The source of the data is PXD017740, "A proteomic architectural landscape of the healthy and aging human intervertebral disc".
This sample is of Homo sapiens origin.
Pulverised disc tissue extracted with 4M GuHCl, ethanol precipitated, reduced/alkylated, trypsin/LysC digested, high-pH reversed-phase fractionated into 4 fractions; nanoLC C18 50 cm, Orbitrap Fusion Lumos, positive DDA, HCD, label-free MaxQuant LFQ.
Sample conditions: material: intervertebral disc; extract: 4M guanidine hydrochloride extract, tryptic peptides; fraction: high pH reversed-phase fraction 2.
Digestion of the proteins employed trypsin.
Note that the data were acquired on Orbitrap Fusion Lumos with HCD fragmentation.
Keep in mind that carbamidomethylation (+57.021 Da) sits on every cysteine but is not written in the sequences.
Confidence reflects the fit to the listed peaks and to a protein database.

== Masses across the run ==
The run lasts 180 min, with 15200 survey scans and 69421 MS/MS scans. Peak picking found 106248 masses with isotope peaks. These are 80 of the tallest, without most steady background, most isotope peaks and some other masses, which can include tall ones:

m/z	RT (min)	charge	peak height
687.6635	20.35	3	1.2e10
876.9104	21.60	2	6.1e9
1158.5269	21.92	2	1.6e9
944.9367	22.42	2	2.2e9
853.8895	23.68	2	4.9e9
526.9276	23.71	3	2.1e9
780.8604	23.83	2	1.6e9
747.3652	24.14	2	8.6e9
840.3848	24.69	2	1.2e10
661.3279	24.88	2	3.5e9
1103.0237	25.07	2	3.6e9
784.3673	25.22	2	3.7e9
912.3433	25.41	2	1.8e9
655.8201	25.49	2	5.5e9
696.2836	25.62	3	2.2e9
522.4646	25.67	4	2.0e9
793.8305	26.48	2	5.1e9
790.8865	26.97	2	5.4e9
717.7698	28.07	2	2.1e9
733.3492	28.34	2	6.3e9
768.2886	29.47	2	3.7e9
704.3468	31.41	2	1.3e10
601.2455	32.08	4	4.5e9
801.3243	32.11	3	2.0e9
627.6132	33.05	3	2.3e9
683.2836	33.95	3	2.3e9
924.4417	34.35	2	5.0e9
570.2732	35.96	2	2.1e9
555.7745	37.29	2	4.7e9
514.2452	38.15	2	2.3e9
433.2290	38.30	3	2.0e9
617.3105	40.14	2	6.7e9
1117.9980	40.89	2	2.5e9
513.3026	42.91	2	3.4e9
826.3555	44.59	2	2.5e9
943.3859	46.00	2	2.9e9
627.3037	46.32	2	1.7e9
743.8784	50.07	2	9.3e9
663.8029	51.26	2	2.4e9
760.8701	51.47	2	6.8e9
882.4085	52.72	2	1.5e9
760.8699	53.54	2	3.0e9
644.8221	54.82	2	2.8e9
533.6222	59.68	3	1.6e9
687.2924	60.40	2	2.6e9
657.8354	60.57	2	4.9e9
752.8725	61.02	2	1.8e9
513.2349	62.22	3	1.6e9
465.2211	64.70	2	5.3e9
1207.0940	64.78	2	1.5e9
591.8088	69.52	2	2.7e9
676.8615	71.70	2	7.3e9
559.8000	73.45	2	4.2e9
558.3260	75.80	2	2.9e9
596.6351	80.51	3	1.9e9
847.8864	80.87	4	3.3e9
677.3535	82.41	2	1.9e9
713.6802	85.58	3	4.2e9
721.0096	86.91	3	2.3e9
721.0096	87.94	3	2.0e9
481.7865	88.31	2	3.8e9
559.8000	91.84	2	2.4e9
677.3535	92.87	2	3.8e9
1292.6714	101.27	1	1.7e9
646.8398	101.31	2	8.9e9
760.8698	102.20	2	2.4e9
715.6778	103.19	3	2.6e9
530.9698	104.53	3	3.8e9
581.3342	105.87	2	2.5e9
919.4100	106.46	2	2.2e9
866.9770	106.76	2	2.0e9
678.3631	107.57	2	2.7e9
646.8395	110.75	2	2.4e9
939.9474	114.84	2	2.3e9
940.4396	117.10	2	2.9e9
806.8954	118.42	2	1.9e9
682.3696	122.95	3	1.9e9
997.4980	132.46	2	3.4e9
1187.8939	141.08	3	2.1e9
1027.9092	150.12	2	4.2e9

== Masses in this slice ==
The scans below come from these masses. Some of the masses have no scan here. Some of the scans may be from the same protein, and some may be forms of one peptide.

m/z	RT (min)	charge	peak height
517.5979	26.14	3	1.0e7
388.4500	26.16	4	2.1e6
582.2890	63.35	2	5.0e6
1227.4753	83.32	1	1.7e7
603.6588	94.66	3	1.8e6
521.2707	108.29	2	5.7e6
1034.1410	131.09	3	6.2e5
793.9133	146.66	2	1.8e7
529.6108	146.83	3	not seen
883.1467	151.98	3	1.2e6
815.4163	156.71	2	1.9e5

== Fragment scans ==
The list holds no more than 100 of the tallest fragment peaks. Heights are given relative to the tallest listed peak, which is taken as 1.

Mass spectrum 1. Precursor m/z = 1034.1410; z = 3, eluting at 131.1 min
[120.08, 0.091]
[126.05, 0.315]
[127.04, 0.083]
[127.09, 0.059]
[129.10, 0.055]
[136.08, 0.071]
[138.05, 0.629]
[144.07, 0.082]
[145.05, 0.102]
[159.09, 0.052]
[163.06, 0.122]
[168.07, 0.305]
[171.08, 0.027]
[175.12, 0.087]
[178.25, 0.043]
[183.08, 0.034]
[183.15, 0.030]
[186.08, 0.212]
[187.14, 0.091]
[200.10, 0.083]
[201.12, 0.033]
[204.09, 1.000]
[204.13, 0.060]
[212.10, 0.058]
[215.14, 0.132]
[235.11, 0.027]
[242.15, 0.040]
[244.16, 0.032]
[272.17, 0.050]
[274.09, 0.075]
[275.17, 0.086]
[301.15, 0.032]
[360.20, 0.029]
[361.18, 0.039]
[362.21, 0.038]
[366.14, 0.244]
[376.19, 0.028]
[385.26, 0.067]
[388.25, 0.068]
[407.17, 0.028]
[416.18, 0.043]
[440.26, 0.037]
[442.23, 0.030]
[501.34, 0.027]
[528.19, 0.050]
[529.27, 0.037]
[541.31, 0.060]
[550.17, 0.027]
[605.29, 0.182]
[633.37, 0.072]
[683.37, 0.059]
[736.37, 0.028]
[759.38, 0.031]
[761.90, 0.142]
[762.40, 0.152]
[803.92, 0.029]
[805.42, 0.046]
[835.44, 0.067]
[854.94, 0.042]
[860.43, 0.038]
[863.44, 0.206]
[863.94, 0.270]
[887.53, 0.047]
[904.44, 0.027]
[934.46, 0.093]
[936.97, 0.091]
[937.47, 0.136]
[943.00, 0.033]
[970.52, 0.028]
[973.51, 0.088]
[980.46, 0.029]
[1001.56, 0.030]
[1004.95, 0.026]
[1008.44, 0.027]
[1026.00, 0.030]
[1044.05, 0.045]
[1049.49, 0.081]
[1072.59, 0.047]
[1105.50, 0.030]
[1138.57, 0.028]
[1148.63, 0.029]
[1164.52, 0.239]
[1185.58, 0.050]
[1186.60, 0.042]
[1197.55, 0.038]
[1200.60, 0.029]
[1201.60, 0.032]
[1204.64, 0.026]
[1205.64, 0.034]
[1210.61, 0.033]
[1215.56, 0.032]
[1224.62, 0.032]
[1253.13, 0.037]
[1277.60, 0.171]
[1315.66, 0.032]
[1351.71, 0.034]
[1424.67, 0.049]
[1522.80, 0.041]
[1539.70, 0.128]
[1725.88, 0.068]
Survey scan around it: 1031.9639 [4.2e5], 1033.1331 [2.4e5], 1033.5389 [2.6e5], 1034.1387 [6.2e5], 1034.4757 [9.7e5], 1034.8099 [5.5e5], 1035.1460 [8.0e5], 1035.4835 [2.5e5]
Best match: unknown

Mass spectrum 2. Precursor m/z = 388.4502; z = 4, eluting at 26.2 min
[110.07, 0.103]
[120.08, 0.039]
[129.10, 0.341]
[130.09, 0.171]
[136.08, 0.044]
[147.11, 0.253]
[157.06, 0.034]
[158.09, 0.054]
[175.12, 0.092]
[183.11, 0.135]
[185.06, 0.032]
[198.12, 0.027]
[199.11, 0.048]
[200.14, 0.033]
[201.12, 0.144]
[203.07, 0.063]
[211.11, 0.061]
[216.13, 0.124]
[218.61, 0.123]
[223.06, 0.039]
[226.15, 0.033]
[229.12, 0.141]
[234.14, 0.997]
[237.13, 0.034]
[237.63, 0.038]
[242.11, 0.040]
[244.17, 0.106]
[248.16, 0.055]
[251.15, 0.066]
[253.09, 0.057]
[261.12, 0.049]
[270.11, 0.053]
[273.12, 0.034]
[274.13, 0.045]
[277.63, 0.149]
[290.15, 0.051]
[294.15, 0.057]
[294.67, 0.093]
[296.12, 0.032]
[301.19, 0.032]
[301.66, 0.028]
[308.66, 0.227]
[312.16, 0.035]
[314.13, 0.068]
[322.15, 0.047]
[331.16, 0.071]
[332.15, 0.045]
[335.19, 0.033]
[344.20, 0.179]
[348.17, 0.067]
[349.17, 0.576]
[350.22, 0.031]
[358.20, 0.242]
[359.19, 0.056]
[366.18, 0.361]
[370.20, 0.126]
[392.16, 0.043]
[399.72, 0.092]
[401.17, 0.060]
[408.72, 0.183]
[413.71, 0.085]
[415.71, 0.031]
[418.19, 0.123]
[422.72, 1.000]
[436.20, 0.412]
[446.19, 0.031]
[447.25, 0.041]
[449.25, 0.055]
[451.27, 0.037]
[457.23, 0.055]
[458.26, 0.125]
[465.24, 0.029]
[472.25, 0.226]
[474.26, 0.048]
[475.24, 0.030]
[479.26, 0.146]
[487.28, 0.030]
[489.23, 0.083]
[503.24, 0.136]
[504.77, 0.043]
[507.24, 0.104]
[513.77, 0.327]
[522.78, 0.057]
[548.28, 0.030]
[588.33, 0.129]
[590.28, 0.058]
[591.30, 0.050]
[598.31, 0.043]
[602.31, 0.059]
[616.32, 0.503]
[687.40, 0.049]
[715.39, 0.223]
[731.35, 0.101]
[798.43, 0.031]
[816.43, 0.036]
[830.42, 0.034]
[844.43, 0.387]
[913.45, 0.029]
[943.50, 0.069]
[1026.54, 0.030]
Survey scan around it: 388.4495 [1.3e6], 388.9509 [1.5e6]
Best match: LDHLHVEVTASN[+0.9840]SK
Certainty: 0.99
Matched peaks:
y1	147.11
y2	234.14
y3	349.17
y4	436.20
y4(2+)	218.61
y5	507.24
b2	229.12
b3	366.18
b4	479.26
b5	616.32
b5(2+)	308.66
b6	715.39
b6(2+)	358.20
b7	844.43
b7(2+)	422.72
b8	943.50
b8(2+)	472.25
b9(2+)	522.78
y1-18	129.10
y1-17	130.09
y2-18	216.13
y3-18	331.16
y3-17	332.15
y4-18	418.19
y5-18	489.23
y6-18	590.28
b2-18	211.11
b3-18	348.17
b5-18	598.31
b7-18(2+)	413.71
b9-18	1026.54
b9-18(2+)	513.77
a2	201.12
a4	451.27
a5	588.33
a6	687.40
a7	816.43
internal SN[+0.9840]-18	185.06
internal SN[+0.9840]	203.07
internal HV	237.13
internal HL	251.15
internal DH	253.09
internal LHV	350.22
internal VTAS	359.19
internal HVEV	465.24
internal HLHV	487.28
internal DHLH	503.24
imm. H	110.07

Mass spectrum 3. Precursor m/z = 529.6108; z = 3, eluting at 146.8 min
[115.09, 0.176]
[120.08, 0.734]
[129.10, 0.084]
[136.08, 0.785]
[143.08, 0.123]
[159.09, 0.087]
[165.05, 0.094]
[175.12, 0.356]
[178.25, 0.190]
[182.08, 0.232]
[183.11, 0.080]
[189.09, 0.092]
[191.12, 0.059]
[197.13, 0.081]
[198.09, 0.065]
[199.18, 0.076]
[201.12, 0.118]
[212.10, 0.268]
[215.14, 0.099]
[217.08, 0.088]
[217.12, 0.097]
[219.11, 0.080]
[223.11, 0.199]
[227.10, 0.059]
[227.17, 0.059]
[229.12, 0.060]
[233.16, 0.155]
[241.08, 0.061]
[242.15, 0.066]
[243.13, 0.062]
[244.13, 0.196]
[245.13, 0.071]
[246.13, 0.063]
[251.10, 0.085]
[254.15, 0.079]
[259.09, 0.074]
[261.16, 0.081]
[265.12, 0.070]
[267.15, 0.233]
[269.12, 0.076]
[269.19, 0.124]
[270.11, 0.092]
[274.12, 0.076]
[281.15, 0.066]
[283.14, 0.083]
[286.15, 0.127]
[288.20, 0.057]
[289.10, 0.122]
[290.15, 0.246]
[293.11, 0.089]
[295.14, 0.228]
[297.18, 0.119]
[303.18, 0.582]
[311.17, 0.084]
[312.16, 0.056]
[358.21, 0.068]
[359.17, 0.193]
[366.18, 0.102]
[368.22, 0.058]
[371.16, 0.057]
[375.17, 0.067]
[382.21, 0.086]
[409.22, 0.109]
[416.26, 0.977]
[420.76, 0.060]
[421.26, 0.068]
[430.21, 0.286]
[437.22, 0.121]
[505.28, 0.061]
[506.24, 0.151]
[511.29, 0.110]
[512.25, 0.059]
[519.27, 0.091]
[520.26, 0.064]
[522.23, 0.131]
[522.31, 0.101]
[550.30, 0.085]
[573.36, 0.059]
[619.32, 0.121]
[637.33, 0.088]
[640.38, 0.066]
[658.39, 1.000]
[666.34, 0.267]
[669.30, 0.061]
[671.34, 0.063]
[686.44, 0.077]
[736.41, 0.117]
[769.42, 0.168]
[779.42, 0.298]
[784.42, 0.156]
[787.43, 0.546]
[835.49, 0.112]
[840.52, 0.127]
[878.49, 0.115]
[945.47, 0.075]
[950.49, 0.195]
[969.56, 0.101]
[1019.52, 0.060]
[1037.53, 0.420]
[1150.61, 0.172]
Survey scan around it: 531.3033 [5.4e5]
Best match: AAFFLSYEELLQR
Certainty: 0.99
Matched peaks:
y1	175.12
y2	303.18
y3	416.26
y5	658.39
y6	787.43
y7	950.49
y8	1037.53
y8(2+)	519.27
y9	1150.61
b2	143.08
b3	290.15
b4	437.22
b5	550.30
b6	637.33
y2-17	286.15
y5-18	640.38
y6-18	769.42
y8-18	1019.52
b6-18	619.32
a2	115.09
a4	409.22
a5	522.31
internal LS-18	183.11
internal AF-28	191.12
internal LL-28	199.18
internal LS	201.12
internal EL-28	215.14
internal AF	219.11
internal SY-28	223.11
internal LL	227.17
internal FL-28	233.16
internal EE-18	241.08
internal LQ	242.15
internal EL	243.13
internal SY	251.10
internal EE	259.09
internal FL	261.16
internal YE-28	265.12
internal FF-28	267.15
internal YE	293.11
internal FF	295.14
internal AFF	366.18
imm. F	120.08
imm. Y	136.08

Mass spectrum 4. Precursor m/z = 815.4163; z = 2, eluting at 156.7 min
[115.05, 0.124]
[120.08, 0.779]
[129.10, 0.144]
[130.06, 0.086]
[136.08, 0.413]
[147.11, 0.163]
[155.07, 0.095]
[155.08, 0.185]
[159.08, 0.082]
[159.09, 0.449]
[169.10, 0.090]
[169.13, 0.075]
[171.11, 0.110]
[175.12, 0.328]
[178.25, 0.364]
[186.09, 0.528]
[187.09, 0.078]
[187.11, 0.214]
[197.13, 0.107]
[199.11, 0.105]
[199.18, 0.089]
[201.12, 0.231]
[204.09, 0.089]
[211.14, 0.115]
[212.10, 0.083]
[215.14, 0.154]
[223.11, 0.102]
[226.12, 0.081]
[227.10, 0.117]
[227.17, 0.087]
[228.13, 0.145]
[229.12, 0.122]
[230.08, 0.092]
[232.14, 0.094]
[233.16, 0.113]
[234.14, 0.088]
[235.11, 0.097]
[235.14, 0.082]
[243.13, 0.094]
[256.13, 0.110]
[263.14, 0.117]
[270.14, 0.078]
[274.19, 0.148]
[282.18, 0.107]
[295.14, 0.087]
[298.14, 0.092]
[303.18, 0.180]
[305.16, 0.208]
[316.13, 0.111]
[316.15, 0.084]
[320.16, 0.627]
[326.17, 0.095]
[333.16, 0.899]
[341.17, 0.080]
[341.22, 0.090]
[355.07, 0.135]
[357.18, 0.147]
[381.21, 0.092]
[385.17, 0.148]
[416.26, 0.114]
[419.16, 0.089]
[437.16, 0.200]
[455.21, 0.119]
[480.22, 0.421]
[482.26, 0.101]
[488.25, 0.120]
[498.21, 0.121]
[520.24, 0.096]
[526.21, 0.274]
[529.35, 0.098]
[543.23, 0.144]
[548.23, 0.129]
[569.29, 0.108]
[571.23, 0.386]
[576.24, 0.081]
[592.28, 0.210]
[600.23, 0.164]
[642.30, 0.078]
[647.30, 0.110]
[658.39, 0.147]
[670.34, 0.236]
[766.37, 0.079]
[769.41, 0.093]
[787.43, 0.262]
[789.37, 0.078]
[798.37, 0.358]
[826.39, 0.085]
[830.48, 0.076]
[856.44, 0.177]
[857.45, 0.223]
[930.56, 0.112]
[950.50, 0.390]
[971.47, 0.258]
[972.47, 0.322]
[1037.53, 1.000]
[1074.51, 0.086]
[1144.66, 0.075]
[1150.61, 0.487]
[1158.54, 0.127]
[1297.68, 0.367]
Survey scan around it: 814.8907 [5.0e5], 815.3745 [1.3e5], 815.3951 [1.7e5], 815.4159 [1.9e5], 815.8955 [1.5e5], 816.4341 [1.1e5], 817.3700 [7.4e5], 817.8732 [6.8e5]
Relative to scan 3, this peptide measures about 43.01 Da heavier. Recurring here: scan 3's y1, y2, y3, y5, y6, y7, y8 and y9. Moved by the same mass: that scan's b2 to 186.09, b3 to 333.16, b4 to 480.22.
Best match: [+43.0058]-AAFFLSYEELLQR
Certainty: 0.90
Matched peaks:
y1	175.12
y2	303.18
y3	416.26
y4	529.35
y5	658.39
y6	787.43
y7	950.50
y8	1037.53
y9	1150.61
y10	1297.68
b1	115.05
b2	186.09
b3	333.16
b4	480.22
a3	305.16
imm. F	120.08
imm. Y	136.08

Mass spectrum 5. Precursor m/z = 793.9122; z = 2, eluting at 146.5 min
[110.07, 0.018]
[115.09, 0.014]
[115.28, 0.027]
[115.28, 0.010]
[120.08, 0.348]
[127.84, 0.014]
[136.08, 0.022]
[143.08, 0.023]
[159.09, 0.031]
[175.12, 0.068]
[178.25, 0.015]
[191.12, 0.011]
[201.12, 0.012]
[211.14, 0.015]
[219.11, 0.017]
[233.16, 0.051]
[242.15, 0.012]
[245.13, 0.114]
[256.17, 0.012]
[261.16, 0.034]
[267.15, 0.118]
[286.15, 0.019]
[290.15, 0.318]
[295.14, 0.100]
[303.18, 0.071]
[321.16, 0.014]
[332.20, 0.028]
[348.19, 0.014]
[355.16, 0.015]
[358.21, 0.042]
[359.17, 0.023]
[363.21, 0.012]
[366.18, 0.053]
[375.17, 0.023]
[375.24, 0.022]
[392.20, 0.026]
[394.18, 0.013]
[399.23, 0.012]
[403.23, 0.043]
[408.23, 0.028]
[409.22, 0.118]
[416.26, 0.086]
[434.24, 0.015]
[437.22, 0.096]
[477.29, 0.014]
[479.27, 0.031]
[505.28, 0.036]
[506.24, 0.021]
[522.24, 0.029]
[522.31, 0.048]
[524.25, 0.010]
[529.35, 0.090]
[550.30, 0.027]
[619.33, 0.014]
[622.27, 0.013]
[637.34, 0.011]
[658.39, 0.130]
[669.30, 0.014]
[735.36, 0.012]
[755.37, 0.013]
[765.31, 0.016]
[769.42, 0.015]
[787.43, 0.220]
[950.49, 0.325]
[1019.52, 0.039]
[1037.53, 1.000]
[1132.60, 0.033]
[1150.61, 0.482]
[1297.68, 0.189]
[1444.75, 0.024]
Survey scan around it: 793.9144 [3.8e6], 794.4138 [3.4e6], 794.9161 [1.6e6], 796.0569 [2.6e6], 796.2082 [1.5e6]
Same neutral mass as scan 3, in a different charge state and at about the same time. Recurring here: scan 3's y1, y2, y3, y5, y6, y7, y8 and y9.
Best match: AAFFLSYEELLQR
Certainty: 0.99
Matched peaks:
y1	175.12
y2	303.18
y3	416.26
y4	529.35
y5	658.39
y6	787.43
y7	950.49
y8	1037.53
y9	1150.61
y10	1297.68
y11	1444.75
b2	143.08
b3	290.15
b4	437.22
b5	550.30
b6	637.34
y2-17	286.15
y3-17	399.23
y6-18	769.42
y8-18	1019.52
y9-18	1132.60
b6-18	619.33
a2	115.09
a4	409.22
a5	522.31
internal AF-28	191.12
internal LS	201.12
internal AF	219.11
internal FL-28	233.16
internal LQ	242.15
internal FL	261.16
internal FF-28	267.15
internal FF	295.14
internal FLS	348.19
internal AFF	366.18
internal FFL	408.23
internal AFFL	479.27
imm. F	120.08
imm. Y	136.08

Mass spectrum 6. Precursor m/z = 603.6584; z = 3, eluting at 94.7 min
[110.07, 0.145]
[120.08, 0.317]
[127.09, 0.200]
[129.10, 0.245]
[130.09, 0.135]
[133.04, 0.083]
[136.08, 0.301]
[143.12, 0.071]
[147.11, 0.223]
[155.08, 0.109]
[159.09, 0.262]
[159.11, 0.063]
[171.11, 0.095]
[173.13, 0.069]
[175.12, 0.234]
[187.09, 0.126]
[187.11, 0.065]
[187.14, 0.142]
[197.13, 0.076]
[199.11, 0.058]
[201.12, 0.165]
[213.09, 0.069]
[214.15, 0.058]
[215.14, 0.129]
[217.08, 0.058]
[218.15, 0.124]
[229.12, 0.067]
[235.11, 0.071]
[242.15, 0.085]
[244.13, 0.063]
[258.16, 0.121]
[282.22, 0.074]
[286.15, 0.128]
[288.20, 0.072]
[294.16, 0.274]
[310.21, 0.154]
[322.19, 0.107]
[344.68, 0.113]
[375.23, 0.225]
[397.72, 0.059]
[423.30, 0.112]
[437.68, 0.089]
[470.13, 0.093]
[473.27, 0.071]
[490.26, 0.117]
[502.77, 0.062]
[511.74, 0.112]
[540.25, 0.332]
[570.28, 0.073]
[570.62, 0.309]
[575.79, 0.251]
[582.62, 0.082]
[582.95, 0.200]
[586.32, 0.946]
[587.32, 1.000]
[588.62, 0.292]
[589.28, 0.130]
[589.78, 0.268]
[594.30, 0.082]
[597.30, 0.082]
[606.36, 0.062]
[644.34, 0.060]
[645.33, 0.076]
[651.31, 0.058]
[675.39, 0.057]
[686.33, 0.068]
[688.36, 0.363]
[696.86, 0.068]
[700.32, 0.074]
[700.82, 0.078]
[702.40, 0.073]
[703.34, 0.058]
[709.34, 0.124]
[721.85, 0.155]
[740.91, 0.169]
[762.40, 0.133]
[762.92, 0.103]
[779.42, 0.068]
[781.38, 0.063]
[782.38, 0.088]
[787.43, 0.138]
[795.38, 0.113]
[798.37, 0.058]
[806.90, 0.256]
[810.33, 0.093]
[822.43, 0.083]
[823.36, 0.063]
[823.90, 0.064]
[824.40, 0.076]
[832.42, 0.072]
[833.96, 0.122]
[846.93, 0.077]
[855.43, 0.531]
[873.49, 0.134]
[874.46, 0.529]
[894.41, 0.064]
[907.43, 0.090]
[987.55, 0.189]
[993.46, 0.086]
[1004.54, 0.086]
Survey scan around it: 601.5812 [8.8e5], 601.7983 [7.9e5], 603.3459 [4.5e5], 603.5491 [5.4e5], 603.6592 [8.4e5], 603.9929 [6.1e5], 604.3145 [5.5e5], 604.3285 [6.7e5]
Best match: VWK[+43.0058]DHLISVTPDSIR
Certainty: 0.85
Matched peaks:
y1	175.12
y2	288.20
y3	375.23
y4	490.26
y5	587.32
y5(2+)	294.16
y6	688.36
y6(2+)	344.68
y7	787.43
y8	874.46
y9	987.55
b2	286.15
b5	709.34
b6	822.43
y5-17	570.28
y14-17(2+)	846.93
b8-18	1004.54
b8-18(2+)	502.77
a2	258.16
imm. H	110.07
imm. W	159.09

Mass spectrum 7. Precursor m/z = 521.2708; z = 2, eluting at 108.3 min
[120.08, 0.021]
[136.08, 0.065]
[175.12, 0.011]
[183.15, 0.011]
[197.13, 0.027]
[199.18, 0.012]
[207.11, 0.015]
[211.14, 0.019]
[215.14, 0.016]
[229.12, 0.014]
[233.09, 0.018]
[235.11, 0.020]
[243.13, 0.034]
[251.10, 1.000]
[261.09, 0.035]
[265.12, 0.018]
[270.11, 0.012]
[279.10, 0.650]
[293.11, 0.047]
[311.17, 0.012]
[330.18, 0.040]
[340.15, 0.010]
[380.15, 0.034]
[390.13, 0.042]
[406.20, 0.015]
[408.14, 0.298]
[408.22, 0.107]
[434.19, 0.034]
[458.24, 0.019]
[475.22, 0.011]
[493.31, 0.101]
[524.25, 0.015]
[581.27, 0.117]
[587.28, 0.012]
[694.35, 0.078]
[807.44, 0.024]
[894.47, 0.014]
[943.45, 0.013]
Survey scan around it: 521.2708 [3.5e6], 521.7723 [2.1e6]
Best match: FSIIGFSN[+0.9840]R
Certainty: 0.85
Matched peaks:
y1	175.12
y4	524.25
y5	581.27
y6	694.35
y7	807.44
y8	894.47
b2	235.11
b3-18	330.18
a2	207.11
imm. F	120.08

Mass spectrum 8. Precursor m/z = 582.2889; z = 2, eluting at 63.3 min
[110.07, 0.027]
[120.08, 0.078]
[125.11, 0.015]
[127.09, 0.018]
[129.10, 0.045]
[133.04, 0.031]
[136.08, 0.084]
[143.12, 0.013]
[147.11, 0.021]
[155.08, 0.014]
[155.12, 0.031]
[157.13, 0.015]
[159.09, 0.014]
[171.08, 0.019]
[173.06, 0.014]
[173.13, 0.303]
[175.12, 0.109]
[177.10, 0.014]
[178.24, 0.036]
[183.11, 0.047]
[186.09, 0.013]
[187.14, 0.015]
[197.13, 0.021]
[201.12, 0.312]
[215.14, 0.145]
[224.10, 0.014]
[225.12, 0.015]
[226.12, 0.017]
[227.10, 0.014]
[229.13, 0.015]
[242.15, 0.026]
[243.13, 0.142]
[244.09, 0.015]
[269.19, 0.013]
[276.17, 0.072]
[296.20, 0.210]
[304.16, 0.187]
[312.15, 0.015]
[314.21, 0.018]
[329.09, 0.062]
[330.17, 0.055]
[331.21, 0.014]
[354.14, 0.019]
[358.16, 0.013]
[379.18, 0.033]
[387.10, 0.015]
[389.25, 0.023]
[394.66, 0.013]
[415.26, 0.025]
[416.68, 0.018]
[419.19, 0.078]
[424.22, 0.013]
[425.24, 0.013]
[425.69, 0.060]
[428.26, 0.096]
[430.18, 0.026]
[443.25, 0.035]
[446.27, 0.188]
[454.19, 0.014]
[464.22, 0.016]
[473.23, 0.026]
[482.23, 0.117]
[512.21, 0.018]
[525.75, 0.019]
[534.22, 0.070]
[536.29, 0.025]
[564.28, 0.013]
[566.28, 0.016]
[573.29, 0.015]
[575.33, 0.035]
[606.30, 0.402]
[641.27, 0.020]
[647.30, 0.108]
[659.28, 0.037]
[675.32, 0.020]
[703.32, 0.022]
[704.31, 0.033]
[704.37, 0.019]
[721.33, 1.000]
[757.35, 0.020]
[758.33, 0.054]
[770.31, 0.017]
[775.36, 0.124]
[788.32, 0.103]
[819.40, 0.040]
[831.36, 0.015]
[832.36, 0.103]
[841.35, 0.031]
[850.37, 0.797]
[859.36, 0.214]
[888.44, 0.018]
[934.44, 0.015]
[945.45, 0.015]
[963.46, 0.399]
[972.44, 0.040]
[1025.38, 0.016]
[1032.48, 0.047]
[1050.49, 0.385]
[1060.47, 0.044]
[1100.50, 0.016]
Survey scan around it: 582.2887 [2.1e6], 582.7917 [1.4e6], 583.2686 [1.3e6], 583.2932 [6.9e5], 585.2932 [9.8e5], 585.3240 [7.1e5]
Best match: LSLEN[+0.9840]CGLTR
Certainty: 0.99
Matched peaks:
y1	175.12
y2	276.17
y3	389.25
y4	446.27
y5	606.30
y6	721.33
y7	850.37
y7(2+)	425.69
y8	963.46
y8(2+)	482.23
y9	1050.49
y9(2+)	525.75
b2	201.12
b3	314.21
b4	443.25
y4-18	428.26
y6-18	703.32
y6-17	704.31
y7-18	832.36
y7-18(2+)	416.68
y8-18	945.45
y8-18(2+)	473.23
y9-18	1032.48
b2-18	183.11
b3-18	296.20
b4-18	425.24
b9-17	972.44
a2	173.13
a4	415.26
p-18(2+)	573.29
internal LT-28	187.14
internal LT-18	197.13
internal LT	215.14
internal LE-18	225.12
internal LE	243.13
internal SLE-18	312.15
internal SLE	330.17
internal LEN[+0.9840]	358.16
imm. C(cam)	133.04

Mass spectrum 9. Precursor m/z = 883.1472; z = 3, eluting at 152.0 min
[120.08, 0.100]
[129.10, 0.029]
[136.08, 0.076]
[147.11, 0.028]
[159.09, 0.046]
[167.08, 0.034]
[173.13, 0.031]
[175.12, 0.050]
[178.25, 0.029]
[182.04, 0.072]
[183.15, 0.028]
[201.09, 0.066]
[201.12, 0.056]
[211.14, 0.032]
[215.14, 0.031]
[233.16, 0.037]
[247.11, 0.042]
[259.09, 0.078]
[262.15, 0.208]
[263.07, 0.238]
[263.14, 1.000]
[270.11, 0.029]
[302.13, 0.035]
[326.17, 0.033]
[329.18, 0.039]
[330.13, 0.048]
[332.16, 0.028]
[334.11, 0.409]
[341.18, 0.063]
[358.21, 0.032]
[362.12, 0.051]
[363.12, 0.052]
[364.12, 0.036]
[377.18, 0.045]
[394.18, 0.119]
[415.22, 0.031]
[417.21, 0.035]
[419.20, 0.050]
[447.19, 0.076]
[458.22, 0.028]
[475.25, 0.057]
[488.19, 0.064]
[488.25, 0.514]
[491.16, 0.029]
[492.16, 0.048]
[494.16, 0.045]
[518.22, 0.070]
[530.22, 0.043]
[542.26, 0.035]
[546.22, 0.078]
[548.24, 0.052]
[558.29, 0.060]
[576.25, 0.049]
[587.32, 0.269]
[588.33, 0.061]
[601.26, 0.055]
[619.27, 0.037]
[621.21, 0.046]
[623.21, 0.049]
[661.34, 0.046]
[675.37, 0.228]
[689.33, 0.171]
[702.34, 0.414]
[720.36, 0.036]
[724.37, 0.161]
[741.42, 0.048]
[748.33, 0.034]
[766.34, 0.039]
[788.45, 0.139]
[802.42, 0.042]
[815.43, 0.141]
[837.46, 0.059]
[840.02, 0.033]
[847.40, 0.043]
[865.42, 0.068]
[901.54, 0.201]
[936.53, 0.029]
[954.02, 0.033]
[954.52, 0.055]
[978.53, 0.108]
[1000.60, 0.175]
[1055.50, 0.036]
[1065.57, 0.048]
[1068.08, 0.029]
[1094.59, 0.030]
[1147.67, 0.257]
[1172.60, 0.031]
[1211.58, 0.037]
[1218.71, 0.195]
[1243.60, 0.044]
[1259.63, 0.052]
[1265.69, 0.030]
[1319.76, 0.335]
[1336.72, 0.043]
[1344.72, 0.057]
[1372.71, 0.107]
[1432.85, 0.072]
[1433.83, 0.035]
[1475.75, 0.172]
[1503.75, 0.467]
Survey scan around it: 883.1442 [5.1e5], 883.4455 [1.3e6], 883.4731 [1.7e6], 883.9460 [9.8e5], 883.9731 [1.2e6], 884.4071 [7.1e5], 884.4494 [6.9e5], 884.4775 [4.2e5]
Best match: LSVDVNILESAGIASLEVLPLHN[+0.9840]SR
Certainty: 0.90
Matched peaks:
y1	175.12
y2	262.15
y3	377.18
y6	724.37
y7	837.46
y8	936.53
y9	1065.57
y11	1265.69
y12	1336.72
y18(2+)	954.02
b2	201.12
b4	415.22
b7	741.42
a2	173.13
y18(2+) iso1	954.52

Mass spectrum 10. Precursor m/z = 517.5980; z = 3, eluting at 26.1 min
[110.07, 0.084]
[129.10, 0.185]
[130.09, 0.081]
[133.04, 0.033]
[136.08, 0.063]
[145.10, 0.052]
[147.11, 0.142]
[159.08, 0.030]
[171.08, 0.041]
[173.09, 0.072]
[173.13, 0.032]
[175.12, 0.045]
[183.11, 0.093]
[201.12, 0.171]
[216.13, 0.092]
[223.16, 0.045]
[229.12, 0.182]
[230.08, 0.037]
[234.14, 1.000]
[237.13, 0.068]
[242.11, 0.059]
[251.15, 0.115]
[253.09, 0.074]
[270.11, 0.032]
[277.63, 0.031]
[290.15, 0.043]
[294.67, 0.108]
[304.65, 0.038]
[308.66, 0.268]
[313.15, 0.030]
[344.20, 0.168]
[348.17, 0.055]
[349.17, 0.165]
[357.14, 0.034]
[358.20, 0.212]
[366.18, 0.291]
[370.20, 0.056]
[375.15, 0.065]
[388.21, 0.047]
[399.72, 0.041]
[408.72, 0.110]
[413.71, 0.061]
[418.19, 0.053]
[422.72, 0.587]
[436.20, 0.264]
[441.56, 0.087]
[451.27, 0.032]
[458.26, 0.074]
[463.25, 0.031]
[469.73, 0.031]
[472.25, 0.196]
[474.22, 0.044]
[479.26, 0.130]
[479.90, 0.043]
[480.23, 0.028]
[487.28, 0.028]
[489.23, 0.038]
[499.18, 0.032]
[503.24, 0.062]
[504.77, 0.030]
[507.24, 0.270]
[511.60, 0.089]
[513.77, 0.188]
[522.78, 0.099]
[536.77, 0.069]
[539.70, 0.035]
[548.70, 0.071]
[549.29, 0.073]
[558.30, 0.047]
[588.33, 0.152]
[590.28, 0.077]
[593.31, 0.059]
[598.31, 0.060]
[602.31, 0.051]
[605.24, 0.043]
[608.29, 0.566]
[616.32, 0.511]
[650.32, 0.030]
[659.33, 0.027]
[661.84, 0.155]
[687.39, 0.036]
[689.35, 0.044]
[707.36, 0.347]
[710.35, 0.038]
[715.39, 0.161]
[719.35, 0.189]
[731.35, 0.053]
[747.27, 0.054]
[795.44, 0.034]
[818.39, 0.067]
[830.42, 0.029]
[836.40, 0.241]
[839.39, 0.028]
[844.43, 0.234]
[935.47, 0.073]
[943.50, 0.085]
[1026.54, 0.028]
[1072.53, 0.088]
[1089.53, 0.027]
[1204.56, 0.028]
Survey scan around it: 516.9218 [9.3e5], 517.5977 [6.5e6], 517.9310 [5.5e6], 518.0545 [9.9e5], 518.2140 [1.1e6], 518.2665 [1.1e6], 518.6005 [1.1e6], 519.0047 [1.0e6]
Same neutral mass as scan 2, at another charge and at about the same time. Recurring here: scan 2's b8, b8(2+), b9(2+), y1, y2, y3, y4 and y5.
Best match: LDHLHVEVTASN[+0.9840]SK
Certainty: 0.99
Matched peaks:
y1	147.11
y2	234.14
y3	349.17
y4	436.20
y5	507.24
y6	608.29
y6(2+)	304.65
y7	707.36
y8	836.40
y9	935.47
y10	1072.53
y10(2+)	536.77
y11(2+)	593.31
y12(2+)	661.84
y12(3+)	441.56
y13(2+)	719.35
y13(3+)	479.90
b2	229.12
b3	366.18
b4	479.26
b5	616.32
b5(2+)	308.66
b6	715.39
b6(2+)	358.20
b7	844.43
b7(2+)	422.72
b8	943.50
b8(2+)	472.25
b9(2+)	522.78
b10(2+)	558.30
b12(2+)	659.33
y1-18	129.10
y1-17	130.09
y2-18	216.13
y4-18	418.19
y5-18	489.23
y6-18	590.28
y7-18	689.35
y8-18	818.39
y13-18(2+)	710.35
b3-18	348.17
b5-18	598.31
b7-18(2+)	413.71
b8-18(2+)	463.25
b9-18	1026.54
b9-18(2+)	513.77
b10-18(2+)	549.29
b12-18(2+)	650.32
a2	201.12
a4	451.27
a5	588.33
a6	687.39
p-18(3+)	511.60
internal TA-28	145.10
internal AS	159.08
internal TA	173.09
internal HL-28	223.16
internal HV	237.13
internal HL	251.15
internal DH	253.09
internal TASN[+0.9840]	375.15
internal HLH	388.21
internal HLHV	487.28
internal DHLH	503.24
imm. H	110.07

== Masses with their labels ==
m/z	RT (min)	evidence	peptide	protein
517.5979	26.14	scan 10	LDHLHVEVTASN[+0.9840]SK	ITIH5
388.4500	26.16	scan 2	LDHLHVEVTASN[+0.9840]SK	ITIH5
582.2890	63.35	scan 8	LSLEN[+0.9840]CGLTR	ITIH5
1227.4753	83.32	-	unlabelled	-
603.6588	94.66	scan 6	VWK[+43.0058]DHLISVTPDSIR	ITIH5
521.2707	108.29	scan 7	FSIIGFSN[+0.9840]R	ITIH5
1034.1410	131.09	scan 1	unlabelled	-
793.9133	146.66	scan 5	AAFFLSYEELLQR	ITIH5
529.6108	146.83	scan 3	AAFFLSYEELLQR	ITIH5
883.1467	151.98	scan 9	LSVDVNILESAGIASLEVLPLHN[+0.9840]SR	ITIH5
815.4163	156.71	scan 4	[+43.0058]-AAFFLSYEELLQR	ITIH5

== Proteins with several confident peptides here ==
- Scans 2, 3, 4, 5, 6, 7, 8, 9 and 10: 6 peptides of Inter-alpha-trypsin inhibitor heavy chain H5 (ITIH5, Q86UX2). These scans cover residues 153-165, 185-209, 331-339, 342-356, 450-459 and 523-536 of its 942 residues.